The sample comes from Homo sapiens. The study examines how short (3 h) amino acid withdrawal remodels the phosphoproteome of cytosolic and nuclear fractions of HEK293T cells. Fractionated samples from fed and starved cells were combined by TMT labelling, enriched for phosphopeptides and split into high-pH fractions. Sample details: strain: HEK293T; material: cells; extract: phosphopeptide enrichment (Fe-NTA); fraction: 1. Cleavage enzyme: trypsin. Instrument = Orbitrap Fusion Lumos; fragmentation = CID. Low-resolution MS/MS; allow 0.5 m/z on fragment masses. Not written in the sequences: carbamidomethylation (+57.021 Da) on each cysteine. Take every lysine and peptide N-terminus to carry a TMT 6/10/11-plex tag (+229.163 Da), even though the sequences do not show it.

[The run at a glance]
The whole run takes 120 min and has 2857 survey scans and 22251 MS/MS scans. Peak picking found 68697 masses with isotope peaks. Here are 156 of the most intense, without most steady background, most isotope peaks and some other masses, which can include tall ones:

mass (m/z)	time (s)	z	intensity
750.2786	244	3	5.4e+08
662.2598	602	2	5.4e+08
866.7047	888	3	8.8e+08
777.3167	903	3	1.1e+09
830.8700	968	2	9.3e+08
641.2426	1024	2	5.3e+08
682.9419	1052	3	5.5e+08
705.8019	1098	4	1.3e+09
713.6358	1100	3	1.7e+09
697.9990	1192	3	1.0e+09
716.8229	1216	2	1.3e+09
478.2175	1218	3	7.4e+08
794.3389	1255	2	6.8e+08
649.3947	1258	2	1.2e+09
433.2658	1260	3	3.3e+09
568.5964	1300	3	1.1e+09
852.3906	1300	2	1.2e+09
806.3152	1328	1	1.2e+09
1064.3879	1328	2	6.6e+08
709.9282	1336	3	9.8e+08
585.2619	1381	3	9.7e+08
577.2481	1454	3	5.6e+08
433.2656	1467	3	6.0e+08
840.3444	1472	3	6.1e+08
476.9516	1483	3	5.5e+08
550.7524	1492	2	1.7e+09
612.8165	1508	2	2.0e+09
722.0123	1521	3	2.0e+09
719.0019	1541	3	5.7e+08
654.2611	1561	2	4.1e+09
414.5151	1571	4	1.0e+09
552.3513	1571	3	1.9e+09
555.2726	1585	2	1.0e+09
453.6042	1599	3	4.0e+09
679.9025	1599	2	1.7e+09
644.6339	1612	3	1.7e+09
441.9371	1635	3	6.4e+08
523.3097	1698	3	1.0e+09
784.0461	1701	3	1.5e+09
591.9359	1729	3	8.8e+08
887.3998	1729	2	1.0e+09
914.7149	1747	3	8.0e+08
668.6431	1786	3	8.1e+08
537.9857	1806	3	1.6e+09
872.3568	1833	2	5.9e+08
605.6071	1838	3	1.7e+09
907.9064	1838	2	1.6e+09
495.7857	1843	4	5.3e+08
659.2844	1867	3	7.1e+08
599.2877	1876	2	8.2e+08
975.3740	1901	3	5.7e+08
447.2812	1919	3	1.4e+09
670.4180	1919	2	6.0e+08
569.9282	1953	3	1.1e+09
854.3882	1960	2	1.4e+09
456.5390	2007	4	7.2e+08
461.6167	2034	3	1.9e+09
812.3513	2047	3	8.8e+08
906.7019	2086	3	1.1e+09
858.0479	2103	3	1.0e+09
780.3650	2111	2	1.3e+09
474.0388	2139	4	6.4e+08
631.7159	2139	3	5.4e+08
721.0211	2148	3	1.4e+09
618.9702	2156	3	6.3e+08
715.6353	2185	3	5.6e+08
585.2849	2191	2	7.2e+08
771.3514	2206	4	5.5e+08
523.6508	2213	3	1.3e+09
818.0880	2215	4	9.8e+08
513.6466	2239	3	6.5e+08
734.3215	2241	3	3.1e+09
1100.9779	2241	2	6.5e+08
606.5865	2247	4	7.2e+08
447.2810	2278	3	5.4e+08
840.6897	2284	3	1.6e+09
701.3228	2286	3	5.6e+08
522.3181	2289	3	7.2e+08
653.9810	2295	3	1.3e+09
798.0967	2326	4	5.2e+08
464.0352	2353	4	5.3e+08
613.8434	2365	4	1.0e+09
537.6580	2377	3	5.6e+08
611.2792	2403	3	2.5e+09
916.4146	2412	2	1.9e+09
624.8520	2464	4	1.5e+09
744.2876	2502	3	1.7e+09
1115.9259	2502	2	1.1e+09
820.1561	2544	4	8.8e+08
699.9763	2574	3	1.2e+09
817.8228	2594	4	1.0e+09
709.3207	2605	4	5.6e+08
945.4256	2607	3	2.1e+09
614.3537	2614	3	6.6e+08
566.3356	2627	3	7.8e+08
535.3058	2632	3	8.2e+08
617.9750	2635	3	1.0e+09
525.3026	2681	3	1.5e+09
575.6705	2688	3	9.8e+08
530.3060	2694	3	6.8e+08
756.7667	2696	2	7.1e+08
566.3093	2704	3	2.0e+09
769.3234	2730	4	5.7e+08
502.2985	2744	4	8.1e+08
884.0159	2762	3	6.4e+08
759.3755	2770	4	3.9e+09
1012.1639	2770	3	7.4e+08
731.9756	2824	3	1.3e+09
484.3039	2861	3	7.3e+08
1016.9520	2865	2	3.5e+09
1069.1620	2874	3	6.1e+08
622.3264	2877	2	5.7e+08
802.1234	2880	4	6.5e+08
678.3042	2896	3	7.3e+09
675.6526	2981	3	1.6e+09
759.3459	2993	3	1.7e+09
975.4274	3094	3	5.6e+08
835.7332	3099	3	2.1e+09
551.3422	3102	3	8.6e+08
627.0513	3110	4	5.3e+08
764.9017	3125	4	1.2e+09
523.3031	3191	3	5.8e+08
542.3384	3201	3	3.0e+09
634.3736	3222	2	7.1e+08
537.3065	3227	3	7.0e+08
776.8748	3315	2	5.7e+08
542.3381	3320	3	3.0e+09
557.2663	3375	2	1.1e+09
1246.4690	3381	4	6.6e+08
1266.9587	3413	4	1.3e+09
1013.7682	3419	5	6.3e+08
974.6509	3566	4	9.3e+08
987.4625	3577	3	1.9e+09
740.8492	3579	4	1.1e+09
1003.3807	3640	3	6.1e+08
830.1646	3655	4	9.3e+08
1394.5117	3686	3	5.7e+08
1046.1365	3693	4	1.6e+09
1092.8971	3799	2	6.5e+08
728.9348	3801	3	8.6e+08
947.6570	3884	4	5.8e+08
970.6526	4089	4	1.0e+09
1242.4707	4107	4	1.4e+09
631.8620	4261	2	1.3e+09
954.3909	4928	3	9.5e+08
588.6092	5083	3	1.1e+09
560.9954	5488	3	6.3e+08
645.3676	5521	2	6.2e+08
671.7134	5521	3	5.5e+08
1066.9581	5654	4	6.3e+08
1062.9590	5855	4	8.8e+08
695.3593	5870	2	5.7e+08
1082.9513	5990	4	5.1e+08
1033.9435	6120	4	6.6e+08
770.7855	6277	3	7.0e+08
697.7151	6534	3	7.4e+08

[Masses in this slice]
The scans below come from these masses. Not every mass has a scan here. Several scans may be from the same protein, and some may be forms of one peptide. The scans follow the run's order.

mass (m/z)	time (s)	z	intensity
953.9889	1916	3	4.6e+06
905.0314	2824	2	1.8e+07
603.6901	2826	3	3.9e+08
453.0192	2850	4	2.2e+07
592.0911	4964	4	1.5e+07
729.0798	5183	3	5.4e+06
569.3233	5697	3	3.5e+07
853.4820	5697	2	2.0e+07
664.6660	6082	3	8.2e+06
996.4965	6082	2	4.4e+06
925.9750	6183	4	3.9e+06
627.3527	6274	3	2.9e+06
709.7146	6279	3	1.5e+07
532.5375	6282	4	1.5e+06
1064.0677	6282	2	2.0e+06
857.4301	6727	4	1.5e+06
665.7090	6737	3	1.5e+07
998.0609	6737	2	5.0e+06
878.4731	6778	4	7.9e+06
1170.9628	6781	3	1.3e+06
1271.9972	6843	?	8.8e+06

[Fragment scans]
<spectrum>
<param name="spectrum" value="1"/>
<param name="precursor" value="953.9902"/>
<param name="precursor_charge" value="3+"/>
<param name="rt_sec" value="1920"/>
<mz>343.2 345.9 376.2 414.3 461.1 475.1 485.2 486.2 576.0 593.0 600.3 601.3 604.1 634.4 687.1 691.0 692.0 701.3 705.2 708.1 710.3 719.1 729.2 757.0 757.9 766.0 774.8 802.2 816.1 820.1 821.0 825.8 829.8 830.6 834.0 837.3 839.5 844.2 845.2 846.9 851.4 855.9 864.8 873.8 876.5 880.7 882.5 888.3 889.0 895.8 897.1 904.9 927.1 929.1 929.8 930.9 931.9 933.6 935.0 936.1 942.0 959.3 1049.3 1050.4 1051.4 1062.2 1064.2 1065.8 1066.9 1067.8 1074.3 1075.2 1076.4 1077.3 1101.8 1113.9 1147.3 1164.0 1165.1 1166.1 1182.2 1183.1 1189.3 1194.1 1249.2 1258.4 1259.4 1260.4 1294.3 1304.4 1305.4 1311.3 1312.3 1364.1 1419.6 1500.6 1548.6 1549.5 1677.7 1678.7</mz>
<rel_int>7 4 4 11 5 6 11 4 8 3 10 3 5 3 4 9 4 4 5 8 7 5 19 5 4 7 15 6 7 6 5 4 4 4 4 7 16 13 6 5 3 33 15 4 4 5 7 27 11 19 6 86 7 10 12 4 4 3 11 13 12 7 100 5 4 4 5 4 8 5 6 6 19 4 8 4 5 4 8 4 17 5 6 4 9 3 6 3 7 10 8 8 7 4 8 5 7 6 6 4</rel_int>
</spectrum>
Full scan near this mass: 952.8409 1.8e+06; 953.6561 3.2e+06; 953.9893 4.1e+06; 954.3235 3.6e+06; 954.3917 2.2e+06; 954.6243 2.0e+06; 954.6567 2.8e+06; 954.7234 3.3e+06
Peptide call: none found

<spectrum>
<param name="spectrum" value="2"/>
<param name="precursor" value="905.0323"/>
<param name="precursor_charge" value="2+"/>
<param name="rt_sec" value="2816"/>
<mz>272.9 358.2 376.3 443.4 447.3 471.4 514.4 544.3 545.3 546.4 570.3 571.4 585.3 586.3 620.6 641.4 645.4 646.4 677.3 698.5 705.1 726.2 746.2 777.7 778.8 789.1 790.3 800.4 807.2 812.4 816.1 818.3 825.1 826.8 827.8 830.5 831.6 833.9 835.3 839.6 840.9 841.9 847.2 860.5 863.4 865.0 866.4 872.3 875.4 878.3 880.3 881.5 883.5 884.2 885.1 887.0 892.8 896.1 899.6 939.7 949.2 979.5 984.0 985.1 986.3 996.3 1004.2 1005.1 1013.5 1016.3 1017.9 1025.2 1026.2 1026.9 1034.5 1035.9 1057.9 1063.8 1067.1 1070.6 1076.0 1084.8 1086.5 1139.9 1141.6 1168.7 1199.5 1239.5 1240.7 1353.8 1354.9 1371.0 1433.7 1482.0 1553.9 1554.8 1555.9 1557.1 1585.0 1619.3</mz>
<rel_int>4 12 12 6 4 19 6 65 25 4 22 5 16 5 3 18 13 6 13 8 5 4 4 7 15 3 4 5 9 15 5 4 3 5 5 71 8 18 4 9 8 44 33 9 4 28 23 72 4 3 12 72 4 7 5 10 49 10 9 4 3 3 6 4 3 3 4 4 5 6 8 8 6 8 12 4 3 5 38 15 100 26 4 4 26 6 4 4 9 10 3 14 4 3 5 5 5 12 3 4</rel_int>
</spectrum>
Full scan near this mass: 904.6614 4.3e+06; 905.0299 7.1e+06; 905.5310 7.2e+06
Peptide call: QLVAGNS[Phospho]PKK [very high]
Ion assignments:
mz,ion
376.3,y1
830.5,y3
1168.7,y6
585.3,y6^2
1239.5,y7
471.4,b2
570.3,b3
641.4,b4
698.5,b5
812.4,b6
899.6,y4-H3PO4
1013.5,y5-H3PO4
1070.6,y6-H3PO4
1141.6,y7-H3PO4
1240.7,y8-H3PO4
1353.8,y9-H3PO4
881.5,b7-H3PO4
443.4,a2
358.2,b1 or y1-H2O
896.1,parent-H2O^2
831.6,y3 isotope
1354.9,y9-H3PO4 isotope

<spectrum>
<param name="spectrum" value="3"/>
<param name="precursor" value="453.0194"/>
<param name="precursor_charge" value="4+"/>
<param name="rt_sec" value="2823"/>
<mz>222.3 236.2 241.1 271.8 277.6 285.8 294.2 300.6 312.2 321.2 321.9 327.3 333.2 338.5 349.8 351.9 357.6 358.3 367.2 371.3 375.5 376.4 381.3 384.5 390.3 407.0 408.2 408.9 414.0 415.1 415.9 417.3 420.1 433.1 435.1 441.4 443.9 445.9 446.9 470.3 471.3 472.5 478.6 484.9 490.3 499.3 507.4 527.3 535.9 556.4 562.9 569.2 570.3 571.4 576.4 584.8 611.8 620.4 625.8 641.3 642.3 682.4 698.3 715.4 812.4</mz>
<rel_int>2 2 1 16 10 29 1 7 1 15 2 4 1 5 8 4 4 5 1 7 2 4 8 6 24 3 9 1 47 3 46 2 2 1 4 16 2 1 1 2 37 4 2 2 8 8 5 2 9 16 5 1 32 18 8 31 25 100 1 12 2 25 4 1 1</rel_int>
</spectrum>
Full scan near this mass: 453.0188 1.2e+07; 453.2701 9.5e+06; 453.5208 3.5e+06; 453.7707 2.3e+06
Same neutral mass as scan 2, at another charge and at about the same time. The peaks in common include that scan's b2, b3, b4, b5 and y6^2.
Peptide call: QLVAGNS[Phospho]PKK [very high]
Ion assignments:
mz,ion
415.9,y3^2
499.3,y4^2
556.4,y5^2
584.8,y6^2
390.3,y6^3
620.4,y7^2
414.0,y7^3
471.3,b2
570.3,b3
285.8,b3^2
641.3,b4
321.2,b4^2
698.3,b5
349.8,b5^2
507.4,y5-H3PO4^2
535.9,y6-H3PO4^2
441.4,b7-H3PO4^2
611.8,y7-NH3^2 or y7-H2O^2
472.5,b2 isotope
642.3,b4 isotope

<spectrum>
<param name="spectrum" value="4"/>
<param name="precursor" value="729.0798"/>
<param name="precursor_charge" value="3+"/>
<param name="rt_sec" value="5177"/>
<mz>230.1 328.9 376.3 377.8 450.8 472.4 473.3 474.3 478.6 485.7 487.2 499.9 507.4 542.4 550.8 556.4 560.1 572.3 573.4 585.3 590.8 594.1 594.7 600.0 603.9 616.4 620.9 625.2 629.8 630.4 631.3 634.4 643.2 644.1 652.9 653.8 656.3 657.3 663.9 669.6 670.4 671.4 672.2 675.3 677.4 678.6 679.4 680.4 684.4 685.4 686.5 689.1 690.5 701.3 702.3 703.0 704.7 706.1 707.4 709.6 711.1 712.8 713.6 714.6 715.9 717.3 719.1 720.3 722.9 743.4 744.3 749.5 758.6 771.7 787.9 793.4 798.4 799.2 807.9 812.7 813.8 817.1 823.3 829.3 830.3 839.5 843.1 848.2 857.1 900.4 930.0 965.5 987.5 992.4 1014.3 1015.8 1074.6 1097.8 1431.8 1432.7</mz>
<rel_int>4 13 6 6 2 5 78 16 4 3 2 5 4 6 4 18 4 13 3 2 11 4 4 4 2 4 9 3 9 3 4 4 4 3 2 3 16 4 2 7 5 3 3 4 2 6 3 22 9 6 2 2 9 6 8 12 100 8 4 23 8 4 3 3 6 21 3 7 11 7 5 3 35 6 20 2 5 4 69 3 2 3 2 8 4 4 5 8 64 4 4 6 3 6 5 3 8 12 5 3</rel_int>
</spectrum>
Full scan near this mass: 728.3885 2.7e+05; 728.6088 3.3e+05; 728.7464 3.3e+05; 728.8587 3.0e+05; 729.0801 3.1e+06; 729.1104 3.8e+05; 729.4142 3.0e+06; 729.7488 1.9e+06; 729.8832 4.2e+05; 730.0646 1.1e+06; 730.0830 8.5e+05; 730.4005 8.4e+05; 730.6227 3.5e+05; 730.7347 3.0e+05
Peptide call: KS[Phospho]PFLSSAEGAVPK [very high]
Ion assignments:
mz,ion
376.3,y1
473.3,y2
572.3,y3
829.3,y6
987.5,y8
1074.6,y9
1431.8,y12
556.4,b5^2
743.4,b9^2
857.1,b12^2
656.3,b2-H3PO4
328.9,b2-H3PO4^2
507.4,b5-H3PO4^2
550.8,b6-H3PO4^2
629.8,b8-H3PO4^2
722.9,b10-H3PO4^2
758.6,b11-H3PO4^2
807.9,b12-H3PO4^2 or b11^2
474.3,y2 isotope
573.4,y3 isotope
657.3,b2-H3PO4 isotope
830.3,y6 isotope
1432.7,y12 isotope

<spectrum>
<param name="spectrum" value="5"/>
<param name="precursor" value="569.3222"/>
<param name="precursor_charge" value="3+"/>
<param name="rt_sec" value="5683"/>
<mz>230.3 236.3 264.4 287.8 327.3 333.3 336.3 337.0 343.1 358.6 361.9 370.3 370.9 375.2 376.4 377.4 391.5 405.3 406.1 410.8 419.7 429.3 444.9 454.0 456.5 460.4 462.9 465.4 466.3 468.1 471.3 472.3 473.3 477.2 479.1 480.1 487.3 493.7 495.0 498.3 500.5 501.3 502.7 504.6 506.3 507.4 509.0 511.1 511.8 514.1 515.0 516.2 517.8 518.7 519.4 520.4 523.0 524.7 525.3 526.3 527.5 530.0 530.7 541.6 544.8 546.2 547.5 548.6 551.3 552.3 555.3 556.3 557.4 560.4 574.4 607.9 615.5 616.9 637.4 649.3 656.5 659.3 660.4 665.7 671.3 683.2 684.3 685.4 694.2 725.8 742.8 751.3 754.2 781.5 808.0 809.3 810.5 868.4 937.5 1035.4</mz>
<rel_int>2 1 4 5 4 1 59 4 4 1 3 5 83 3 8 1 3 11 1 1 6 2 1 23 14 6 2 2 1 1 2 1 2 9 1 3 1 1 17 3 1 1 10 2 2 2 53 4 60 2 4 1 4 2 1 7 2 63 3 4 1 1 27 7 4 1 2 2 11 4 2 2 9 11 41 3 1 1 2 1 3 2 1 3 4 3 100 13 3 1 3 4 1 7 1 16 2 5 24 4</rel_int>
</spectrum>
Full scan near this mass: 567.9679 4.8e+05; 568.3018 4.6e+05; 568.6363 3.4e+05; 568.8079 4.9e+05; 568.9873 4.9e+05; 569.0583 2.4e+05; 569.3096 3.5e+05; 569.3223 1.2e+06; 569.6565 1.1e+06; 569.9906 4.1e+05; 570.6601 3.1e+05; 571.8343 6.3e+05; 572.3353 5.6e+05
Peptide call: LLLDPSS[Phospho]PPTK [very high]
Ion assignments:
mz,ion
376.4,y1
477.2,y2
574.4,y3
671.3,y4
336.3,y4^2
511.8,y7^2
456.5,b2
684.3,b4
781.5,b5
1035.4,b7
557.4,y3-NH3
370.9,y5-H3PO4^2
520.4,y8-H3PO4^2
560.4,y8-H2O^2
551.3,b3-H2O
937.5,b7-H3PO4
517.8,b8-H3PO4^2
377.4,y1 isotope
552.3,b3-H2O isotope
685.4,b4 isotope

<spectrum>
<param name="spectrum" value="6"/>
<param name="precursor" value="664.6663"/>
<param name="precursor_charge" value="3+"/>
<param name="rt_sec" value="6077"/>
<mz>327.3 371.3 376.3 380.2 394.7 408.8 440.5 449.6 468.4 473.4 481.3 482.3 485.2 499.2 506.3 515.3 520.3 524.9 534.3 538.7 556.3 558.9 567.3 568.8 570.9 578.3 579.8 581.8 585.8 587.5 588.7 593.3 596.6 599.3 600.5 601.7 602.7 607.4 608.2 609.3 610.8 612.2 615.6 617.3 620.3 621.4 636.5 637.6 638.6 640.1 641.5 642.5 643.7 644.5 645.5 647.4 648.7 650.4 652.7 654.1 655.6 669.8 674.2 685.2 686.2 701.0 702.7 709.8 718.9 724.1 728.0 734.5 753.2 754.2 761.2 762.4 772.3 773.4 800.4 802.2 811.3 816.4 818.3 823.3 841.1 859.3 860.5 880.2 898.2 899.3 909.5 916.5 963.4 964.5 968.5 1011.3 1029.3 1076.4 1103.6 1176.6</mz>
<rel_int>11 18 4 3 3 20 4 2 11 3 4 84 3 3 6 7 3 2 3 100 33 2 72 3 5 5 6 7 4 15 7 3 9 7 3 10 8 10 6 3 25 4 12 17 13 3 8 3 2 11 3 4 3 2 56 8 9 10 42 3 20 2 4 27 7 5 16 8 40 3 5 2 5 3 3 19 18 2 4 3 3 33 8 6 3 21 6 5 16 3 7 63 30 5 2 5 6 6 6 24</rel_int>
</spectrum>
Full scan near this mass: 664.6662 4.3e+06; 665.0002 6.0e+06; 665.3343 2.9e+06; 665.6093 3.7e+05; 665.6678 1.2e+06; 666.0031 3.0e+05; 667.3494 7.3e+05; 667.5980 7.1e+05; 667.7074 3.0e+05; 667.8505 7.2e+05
Peptide call: SPAAPYFLGSSFS[Phospho]PVR [very high]
Ion assignments:
mz,ion
371.3,y3
685.2,y5
772.3,y6
859.3,y7
916.5,y8
1176.6,y10
718.9,y12^2
485.2,b3
556.3,b4
327.3,b5^2
816.4,b6
408.8,b6^2
963.4,b7
482.3,b7^2
1076.4,b8
538.7,b8^2
567.3,b9^2
610.8,b10^2
587.5,y5-H3PO4
709.8,y12-H2O^2
645.5,b11-H2O^2
762.4,b13-H3PO4^2
686.2,y5 isotope
773.4,y6 isotope
964.5,b7 isotope

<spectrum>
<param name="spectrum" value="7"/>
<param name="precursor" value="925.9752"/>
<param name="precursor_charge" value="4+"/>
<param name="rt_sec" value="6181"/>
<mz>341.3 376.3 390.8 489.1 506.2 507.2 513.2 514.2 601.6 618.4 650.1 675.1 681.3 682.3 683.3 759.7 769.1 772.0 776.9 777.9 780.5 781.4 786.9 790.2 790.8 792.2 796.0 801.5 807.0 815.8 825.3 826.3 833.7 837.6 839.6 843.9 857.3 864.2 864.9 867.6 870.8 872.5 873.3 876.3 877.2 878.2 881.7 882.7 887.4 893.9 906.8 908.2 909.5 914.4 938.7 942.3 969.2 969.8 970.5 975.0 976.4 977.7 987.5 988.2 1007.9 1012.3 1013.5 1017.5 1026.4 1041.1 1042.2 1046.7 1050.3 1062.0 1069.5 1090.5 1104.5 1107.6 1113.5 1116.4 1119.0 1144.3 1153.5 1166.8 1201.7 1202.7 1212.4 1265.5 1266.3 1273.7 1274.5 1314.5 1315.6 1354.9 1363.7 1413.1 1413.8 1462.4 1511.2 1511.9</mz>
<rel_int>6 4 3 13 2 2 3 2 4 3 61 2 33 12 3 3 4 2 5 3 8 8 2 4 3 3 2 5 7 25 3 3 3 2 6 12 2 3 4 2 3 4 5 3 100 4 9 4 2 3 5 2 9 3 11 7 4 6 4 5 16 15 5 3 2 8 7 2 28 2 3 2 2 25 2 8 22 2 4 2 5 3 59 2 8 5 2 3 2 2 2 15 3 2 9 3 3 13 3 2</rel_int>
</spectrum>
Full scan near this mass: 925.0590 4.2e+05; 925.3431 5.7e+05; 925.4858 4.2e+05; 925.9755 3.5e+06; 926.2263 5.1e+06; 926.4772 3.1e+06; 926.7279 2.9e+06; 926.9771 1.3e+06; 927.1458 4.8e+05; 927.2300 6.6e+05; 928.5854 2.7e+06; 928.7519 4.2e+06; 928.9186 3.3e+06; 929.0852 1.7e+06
Peptide call: SISGPSVGVMEMRS[Phospho]PLLAGGS[Phospho]PPQPVVPAHK [very high]
Ion assignments:
mz,ion
376.3,y1
513.2,y2
681.3,y4
780.5,y5
976.4,y7
1104.5,y8
650.1,y10^2
987.5,y17^2
914.4,b8
1273.7,b11
1026.4,b17^2
776.9,y14-H3PO4^2
815.8,b14-H3PO4^2
1153.5,b21-H3PO4^2
1314.5,b24-H3PO4^2
489.1,y7^2 or a3
938.7,y17-H3PO4^2 or y16^2
1062.0,b18^2 or y18-H2O^2
682.3,y4 isotope
1274.5,b11 isotope

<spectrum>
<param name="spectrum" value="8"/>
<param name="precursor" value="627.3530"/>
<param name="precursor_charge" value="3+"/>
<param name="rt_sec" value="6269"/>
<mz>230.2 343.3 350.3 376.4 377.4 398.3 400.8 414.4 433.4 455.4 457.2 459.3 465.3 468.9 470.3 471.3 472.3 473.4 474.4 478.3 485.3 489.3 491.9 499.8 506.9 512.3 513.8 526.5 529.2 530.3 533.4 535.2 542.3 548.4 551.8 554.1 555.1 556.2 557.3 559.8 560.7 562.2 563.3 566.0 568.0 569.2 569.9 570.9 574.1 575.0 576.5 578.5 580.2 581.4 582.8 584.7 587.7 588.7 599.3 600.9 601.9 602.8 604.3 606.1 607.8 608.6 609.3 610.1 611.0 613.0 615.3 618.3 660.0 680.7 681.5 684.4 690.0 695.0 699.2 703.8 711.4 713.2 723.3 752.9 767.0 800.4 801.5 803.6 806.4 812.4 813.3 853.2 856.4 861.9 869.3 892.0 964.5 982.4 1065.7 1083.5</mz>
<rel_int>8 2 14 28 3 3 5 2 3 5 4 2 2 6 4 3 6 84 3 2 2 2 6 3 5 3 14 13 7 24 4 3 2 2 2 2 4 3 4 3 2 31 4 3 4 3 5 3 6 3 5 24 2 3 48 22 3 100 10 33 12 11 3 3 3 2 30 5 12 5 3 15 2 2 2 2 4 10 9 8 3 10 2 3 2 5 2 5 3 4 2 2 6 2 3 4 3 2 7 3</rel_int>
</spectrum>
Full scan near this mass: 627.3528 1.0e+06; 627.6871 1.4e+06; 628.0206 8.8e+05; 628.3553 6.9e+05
Peptide call: LAVLSS[Phospho]SLTHWK [low]; alternatively LAVLSSS[Phospho]LTHWK [low]; alternatively LAVLS[Phospho]SSLTHWK [very low]
Too few site-determining ions to place the modification firmly.
Ion assignments (top candidate):
mz,ion
376.4,y1
562.2,y2
699.2,y3
350.3,y3^2
800.4,y4
584.7,y7^2
343.3,b1
713.2,b5
1083.5,b9-H3PO4
611.0,b10-H3PO4^2
703.8,b11-H3PO4^2
485.3,a3
582.8,b9-H2O^2 or b9-NH3^2
377.4,y1 isotope
563.3,y2 isotope
801.5,y4 isotope

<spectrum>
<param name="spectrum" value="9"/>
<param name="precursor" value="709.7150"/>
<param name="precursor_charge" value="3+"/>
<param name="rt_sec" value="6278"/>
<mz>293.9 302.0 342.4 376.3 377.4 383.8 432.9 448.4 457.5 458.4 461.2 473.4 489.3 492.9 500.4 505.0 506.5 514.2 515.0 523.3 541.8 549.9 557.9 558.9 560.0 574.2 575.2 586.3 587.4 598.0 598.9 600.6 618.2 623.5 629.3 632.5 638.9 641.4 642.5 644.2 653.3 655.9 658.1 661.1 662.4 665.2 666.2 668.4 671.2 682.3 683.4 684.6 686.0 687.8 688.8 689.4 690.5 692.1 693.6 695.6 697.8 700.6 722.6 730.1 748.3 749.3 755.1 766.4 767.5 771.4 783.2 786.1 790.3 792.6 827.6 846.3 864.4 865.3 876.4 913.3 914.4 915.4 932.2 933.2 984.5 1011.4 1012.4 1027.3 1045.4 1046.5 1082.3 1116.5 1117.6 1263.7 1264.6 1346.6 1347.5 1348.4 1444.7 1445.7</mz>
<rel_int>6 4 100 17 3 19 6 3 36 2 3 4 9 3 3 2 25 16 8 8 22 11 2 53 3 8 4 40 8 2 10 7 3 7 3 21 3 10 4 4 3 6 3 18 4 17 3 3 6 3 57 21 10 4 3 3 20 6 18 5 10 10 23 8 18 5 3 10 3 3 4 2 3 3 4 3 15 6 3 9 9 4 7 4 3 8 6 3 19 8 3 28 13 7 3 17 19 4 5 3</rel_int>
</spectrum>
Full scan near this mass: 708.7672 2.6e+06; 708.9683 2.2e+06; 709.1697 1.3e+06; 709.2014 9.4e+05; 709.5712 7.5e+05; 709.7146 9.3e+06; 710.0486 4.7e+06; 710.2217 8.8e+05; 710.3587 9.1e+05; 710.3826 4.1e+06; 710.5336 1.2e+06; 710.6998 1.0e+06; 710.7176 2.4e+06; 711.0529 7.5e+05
Peptide call: CALSSPSLAFT[Phospho]PPIK [very high]
Ion assignments:
mz,ion
376.3,y1
489.3,y2
586.3,y3
683.4,y4
342.4,y4^2
864.4,y5
1011.4,y6
541.8,y7^2
690.5,y10^2
461.2,b2
574.2,b3
748.3,b5
1045.4,b8
523.3,b8^2
1116.5,b9
558.9,b9^2
1263.7,b10
632.5,b10^2
1444.7,b11
876.4,b14^2
766.4,y5-H3PO4
383.8,y5-H3PO4^2
984.5,y7-H3PO4
492.9,y7-H3PO4^2
641.4,y10-H3PO4^2
914.4,b7-H2O
514.2,b8-H2O^2
1346.6,b11-H3PO4
457.5,y6-H3PO4^2 or b7-H2O^2
722.6,b12-H3PO4^2 or b11^2
377.4,y1 isotope
575.2,b3 isotope
587.4,y3 isotope
749.3,b5 isotope
767.5,y5-H3PO4 isotope
865.3,y5 isotope
915.4,b7-H2O isotope
1012.4,y6 isotope
1046.5,b8 isotope
1117.6,b9 isotope
1445.7,b11 isotope

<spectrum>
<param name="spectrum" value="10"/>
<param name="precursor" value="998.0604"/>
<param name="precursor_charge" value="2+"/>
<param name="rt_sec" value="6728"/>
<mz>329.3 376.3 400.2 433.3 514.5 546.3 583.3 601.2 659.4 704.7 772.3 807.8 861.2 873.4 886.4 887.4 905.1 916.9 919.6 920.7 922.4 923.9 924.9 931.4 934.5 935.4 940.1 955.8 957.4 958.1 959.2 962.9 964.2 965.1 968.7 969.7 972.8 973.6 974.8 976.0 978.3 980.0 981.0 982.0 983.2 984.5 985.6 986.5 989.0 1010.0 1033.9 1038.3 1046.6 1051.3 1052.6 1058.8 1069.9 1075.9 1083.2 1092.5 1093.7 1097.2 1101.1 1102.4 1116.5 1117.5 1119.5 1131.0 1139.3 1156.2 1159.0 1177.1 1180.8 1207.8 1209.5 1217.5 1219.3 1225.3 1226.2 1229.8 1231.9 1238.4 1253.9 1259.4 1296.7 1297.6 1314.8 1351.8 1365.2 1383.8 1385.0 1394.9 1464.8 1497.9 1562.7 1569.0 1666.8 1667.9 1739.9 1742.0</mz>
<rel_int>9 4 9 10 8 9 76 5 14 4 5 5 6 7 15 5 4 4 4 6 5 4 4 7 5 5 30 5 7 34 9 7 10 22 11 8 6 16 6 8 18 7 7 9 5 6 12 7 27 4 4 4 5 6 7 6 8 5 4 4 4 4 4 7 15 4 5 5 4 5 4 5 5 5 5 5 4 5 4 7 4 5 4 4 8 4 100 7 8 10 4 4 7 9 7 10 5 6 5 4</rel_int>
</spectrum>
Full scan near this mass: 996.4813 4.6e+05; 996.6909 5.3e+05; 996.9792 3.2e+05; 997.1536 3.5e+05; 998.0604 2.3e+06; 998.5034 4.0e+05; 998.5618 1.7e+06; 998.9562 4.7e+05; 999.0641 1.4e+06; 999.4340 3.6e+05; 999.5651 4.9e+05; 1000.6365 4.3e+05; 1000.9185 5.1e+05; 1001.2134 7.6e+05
Peptide call: VANS[Phospho]PTMVNLLLGK [high]
Ion assignments:
mz,ion
376.3,y1
433.3,y2
546.3,y3
659.4,y4
772.3,y5
886.4,y6
985.6,y7
1116.5,y8
1314.8,y10
1666.8,y13
329.3,b1
400.2,b2
1562.7,b12
1296.7,y10-H2O
1383.8,y11-H3PO4
1497.9,y12-H3PO4
1569.0,y13-H3PO4
583.3,b4-H3PO4
1351.8,b11-H3PO4
989.0,parent-H2O^2
887.4,y6 isotope
986.5,y7 isotope
1117.5,y8 isotope
1297.6,y10-H2O isotope
1667.9,y13 isotope

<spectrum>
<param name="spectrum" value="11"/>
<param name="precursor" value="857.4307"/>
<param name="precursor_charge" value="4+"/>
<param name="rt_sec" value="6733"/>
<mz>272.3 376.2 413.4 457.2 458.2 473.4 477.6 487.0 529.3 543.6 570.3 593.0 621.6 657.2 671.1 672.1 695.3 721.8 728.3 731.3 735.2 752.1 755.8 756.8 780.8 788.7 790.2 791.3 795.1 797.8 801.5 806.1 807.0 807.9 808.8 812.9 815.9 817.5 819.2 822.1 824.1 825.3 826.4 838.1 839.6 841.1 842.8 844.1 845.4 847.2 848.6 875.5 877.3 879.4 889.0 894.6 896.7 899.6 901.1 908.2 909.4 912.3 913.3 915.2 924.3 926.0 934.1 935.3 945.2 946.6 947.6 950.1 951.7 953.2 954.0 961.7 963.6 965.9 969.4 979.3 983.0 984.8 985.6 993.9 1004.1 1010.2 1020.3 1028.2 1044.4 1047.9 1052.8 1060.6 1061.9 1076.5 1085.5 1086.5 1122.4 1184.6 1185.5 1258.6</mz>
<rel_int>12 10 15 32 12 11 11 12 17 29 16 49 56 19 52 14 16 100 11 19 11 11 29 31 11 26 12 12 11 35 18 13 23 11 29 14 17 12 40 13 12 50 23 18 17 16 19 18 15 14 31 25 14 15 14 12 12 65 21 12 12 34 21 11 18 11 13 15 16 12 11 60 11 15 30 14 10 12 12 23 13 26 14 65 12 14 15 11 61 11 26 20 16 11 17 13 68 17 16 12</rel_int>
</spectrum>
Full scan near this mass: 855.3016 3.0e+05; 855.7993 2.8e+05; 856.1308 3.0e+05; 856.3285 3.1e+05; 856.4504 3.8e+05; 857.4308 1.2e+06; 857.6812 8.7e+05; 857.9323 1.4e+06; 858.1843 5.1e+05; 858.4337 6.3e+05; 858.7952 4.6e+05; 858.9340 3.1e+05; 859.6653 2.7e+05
Peptide call: ISVMQSPLVGVTST[Phospho]PGTGQSMFSPASIGQPR [very low]; alternatively ISVMQSPLVGVTSTPGTGQSMFS[Phospho]PASIGQPR [very low]; alternatively ISVMQSPLVGVTSTPGTGQS[Phospho]MFSPASIGQPR [very low]; alternatively ISVMQSPLVGVTSTPGT[Phospho]GQSMFSPASIGQPR [very low]
Too few site-determining ions to place the modification firmly.
Ion assignments (top candidate):
mz,ion
272.3,y2
457.2,y4
570.3,y5
657.2,y6
728.3,y7
825.3,y8
912.3,y9
950.1,y18^2
993.9,y19^2
1044.4,y20^2
1122.4,y22^2
529.3,b3
875.5,b6
1085.5,b8
593.0,b9^2
671.1,b11^2
983.0,b17^2
934.1,b17-H3PO4^2
1184.6,b9 or b21^2
458.2,y4 isotope
826.4,y8 isotope
913.3,y9 isotope
1086.5,b8 isotope

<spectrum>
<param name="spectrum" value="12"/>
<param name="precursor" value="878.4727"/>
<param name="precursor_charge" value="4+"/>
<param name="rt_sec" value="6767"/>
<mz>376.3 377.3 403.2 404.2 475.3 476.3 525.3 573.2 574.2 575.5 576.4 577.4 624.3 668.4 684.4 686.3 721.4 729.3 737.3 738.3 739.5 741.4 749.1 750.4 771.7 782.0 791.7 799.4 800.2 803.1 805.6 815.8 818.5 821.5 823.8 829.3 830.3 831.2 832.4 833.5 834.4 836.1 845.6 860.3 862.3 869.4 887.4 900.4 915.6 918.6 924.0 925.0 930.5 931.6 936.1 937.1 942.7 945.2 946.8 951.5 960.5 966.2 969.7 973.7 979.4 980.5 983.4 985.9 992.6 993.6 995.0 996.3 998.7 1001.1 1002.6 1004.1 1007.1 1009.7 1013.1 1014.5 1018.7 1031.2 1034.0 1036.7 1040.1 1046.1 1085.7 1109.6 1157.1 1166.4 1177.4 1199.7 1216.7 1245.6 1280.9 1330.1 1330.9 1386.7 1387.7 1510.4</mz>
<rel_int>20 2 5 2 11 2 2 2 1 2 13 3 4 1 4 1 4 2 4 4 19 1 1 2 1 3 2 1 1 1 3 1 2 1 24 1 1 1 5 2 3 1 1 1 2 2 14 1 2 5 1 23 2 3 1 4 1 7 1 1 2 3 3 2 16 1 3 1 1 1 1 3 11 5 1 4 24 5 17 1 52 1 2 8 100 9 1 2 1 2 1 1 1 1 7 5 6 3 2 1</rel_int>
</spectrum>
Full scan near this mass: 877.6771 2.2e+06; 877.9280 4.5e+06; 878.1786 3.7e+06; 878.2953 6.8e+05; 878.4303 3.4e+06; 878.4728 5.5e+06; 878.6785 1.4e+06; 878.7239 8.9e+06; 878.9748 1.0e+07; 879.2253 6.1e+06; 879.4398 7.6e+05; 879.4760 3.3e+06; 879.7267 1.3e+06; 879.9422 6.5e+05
Peptide call: LLLDGPPPHS[Phospho]PETPQFPPTTGAVLYTVK [moderate]; alternatively LLLDGPPPHSPET[Phospho]PQFPPTTGAVLYTVK [very low]
Too few site-determining ions to place the modification firmly.
Ion assignments (top candidate):
mz,ion
376.3,y1
475.3,y2
576.4,y3
739.5,y4
684.4,b4
782.0,b12^2
945.2,b15^2
1018.7,b16^2
1330.1,b23^2
1386.7,b24^2
721.4,y4-H2O
834.4,y5-H2O
966.2,y16-H2O^2
969.7,b16-H3PO4^2
1009.7,b16-H2O^2
377.3,y1 isotope
577.4,y3 isotope

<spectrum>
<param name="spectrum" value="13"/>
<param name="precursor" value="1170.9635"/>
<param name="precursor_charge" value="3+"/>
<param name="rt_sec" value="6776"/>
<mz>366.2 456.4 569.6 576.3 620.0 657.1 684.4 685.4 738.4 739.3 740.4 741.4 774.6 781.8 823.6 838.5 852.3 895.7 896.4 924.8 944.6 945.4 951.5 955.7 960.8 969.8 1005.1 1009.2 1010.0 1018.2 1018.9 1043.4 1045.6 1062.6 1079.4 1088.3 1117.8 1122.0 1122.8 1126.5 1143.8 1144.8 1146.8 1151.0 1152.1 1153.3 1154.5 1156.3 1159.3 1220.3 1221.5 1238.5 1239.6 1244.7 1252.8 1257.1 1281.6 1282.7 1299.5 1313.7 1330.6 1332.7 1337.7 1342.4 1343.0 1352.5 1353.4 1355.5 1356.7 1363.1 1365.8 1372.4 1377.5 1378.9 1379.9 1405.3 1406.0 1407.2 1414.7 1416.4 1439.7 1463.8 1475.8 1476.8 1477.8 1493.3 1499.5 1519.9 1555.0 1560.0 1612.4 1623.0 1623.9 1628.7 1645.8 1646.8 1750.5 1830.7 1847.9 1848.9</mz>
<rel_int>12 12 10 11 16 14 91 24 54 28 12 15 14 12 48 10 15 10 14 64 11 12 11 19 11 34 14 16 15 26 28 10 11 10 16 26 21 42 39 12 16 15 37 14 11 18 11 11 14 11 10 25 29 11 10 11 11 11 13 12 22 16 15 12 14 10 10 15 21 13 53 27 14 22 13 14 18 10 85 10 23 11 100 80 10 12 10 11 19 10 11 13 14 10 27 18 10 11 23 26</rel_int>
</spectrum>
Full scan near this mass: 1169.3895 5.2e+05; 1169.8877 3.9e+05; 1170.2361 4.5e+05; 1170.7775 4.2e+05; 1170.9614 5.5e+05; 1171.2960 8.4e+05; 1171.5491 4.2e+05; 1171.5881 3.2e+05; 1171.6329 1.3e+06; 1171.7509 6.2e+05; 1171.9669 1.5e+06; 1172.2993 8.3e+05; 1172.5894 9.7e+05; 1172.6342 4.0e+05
Peptide call: LLLDGPPPHS[Phospho]PETPQFPPTTGAVLYTVK [high]; alternatively LLLDGPPPHSPET[Phospho]PQFPPTTGAVLYTVK [very low]
Too few site-determining ions to place the modification firmly.
Ion assignments (top candidate):
mz,ion
576.3,y3
852.3,y5
951.5,y6
1281.6,y10
1378.9,y11
1475.8,y12
738.4,y12^2
1623.0,y13
1847.9,y15
924.8,y15^2
1088.3,y18^2
1414.7,y24^2
456.4,b2
684.4,b4
741.4,b5
838.5,b6
781.8,b12^2
945.4,b15^2
1062.6,y8-NH3
1238.5,b10-H3PO4
620.0,b10-H3PO4^2
1645.8,b13-H2O
969.8,b16-H3PO4^2
1018.2,b17-H3PO4^2 or b16^2
685.4,b4 isotope
1282.7,y10 isotope
1379.9,y11 isotope
1476.8,y12 isotope
1623.9,y13 isotope
1646.8,b13-H2O isotope
1848.9,y15 isotope

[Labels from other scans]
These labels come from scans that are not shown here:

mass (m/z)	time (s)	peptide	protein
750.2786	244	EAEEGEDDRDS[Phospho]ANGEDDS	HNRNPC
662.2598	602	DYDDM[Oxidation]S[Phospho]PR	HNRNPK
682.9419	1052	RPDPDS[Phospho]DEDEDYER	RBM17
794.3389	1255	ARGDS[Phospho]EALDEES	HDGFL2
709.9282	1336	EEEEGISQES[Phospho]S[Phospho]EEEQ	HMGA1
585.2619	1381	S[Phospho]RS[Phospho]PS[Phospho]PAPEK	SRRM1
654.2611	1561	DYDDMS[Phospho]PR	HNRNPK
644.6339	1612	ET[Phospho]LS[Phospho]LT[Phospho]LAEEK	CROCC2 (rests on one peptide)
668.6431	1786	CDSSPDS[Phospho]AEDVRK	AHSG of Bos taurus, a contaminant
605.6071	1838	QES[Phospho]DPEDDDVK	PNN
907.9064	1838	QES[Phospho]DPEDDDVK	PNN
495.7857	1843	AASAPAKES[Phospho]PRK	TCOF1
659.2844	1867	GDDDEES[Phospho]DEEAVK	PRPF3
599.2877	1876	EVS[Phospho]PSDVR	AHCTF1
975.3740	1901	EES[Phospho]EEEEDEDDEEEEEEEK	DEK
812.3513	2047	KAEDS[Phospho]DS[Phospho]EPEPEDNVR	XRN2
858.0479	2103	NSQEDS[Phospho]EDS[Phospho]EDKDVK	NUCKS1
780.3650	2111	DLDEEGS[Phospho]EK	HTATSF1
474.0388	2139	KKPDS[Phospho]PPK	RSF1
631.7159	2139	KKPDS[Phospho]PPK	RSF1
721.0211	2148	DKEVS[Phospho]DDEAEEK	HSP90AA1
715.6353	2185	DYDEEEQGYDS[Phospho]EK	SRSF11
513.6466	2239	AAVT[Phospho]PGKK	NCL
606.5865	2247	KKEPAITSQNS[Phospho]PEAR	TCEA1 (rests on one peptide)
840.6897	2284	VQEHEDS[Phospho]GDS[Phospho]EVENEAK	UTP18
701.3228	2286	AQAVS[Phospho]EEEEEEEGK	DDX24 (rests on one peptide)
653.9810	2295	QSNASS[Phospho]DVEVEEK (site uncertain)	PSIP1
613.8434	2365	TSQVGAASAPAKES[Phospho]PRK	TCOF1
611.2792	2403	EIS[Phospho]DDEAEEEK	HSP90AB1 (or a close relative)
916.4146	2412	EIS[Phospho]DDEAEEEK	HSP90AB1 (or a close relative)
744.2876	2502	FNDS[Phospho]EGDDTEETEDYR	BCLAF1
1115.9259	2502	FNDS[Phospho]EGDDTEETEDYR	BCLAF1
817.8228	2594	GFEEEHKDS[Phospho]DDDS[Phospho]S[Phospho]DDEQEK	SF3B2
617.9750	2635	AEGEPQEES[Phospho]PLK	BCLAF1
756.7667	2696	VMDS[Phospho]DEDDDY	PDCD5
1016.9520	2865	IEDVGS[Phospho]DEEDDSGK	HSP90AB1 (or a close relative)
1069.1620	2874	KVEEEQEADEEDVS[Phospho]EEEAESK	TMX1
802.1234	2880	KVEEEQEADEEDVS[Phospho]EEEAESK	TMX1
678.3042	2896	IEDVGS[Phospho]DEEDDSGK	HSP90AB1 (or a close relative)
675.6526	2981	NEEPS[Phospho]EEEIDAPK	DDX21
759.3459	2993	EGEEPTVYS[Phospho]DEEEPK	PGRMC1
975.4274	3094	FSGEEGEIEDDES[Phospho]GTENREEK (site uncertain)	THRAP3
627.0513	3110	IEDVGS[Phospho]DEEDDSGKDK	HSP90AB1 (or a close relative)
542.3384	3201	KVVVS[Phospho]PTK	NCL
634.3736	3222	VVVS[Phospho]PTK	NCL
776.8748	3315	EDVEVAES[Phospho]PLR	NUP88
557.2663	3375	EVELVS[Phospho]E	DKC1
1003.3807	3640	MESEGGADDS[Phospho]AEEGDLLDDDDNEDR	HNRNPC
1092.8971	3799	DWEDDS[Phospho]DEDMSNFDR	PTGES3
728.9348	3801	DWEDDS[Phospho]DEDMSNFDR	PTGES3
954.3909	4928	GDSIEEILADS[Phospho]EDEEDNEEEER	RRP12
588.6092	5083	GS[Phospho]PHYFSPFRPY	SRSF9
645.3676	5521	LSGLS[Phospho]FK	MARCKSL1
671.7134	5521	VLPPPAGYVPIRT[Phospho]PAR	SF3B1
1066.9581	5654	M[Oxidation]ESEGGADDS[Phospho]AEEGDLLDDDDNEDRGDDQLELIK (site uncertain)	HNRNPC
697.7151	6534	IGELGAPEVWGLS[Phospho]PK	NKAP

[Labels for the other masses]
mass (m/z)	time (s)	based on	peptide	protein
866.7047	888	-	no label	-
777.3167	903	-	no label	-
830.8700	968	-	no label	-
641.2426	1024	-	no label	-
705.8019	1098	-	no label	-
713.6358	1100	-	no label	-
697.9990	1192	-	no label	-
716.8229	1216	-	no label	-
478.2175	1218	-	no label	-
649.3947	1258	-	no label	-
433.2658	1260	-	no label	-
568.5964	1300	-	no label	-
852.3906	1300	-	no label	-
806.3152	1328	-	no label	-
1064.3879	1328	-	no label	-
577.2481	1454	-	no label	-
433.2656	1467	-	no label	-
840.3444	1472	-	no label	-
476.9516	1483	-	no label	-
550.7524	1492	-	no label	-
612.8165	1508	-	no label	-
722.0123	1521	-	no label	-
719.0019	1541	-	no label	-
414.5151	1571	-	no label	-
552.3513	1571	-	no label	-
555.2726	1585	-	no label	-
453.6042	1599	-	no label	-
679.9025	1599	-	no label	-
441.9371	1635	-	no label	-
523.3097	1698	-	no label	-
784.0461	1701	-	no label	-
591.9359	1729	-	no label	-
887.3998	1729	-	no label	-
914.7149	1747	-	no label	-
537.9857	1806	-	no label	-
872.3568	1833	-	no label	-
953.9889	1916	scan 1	no label	-
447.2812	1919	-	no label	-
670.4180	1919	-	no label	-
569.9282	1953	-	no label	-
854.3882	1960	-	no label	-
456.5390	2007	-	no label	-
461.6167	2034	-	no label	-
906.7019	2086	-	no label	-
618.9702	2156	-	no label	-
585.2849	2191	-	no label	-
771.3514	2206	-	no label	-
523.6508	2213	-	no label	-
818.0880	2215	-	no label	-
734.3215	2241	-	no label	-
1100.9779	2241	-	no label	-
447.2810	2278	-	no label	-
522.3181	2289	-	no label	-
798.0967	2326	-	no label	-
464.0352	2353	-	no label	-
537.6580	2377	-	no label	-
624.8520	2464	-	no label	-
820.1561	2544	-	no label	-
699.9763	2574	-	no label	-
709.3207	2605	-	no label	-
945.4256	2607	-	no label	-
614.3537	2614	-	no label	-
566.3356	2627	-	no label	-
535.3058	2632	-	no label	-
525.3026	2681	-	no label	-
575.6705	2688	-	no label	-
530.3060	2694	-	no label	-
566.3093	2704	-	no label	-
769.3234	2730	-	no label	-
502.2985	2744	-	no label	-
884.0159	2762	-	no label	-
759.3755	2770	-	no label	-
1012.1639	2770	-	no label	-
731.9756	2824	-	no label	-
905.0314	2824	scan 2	QLVAGNS[Phospho]PKK	RRP36
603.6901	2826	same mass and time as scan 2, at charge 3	QLVAGNS[Phospho]PKK	RRP36
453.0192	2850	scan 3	QLVAGNS[Phospho]PKK	RRP36
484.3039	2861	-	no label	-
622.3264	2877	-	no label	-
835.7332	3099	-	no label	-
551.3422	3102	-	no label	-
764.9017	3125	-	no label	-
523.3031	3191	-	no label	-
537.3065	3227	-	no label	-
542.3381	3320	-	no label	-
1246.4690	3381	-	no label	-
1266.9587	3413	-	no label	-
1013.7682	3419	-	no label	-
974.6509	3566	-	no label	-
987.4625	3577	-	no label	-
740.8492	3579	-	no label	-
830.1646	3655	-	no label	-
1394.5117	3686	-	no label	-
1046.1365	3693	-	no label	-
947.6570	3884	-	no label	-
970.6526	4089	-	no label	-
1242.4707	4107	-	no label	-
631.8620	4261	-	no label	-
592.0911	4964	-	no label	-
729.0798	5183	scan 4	KS[Phospho]PFLSSAEGAVPK	ANKRD11
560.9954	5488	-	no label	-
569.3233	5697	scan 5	LLLDPSS[Phospho]PPTK	LAMTOR1
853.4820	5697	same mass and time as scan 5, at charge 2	LLLDPSS[Phospho]PPTK	LAMTOR1
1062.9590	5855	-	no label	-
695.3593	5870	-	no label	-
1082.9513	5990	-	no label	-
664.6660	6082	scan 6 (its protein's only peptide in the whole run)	SPAAPYFLGSSFS[Phospho]PVR	WEE1 (rests on one peptide)
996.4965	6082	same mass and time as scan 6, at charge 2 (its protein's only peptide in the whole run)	SPAAPYFLGSSFS[Phospho]PVR	WEE1 (rests on one peptide)
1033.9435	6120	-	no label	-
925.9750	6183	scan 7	SISGPSVGVMEMRS[Phospho]PLLAGGS[Phospho]PPQPVVPAHK	NUP35
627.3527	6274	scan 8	LAVLSS[Phospho]SLTHWK (site uncertain)	LAMTOR1
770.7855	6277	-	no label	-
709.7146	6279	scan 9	CALSSPSLAFT[Phospho]PPIK	NUP35
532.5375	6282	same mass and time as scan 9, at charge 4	CALSSPSLAFT[Phospho]PPIK	NUP35
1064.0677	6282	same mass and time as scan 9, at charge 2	CALSSPSLAFT[Phospho]PPIK	NUP35
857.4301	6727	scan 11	ISVMQSPLVGVTST[Phospho]PGTGQSMFSPASIGQPR (only a guess)	NUP35, if the peptide is right
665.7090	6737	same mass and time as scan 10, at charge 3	VANS[Phospho]PTMVNLLLGK	ANKRD11
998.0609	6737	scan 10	VANS[Phospho]PTMVNLLLGK	ANKRD11
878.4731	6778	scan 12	LLLDGPPPHS[Phospho]PETPQFPPTTGAVLYTVK (site uncertain)	GON4L
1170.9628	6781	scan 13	LLLDGPPPHS[Phospho]PETPQFPPTTGAVLYTVK (site uncertain)	GON4L
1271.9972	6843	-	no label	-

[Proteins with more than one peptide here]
- Scans 4 and 10: 2 peptides of Ankyrin repeat domain-containing protein 11 (ANKRD11, Q6UB99). These scans cover residues 273-286 and 608-621 of its 2663 residues.
- Scans 5 and 8: 2 peptides of Ragulator complex protein LAMTOR1 (LAMTOR1, Q6IAA8). These scans cover residues 21-31 and 92-103 of its 161 residues.
- Scans 7 and 9: 2 peptides of Nucleoporin NUP35 (NUP35, Q8NFH5). These scans cover residues 53-83 and 255-269 of its 326 residues. Scan 11 may belong here too.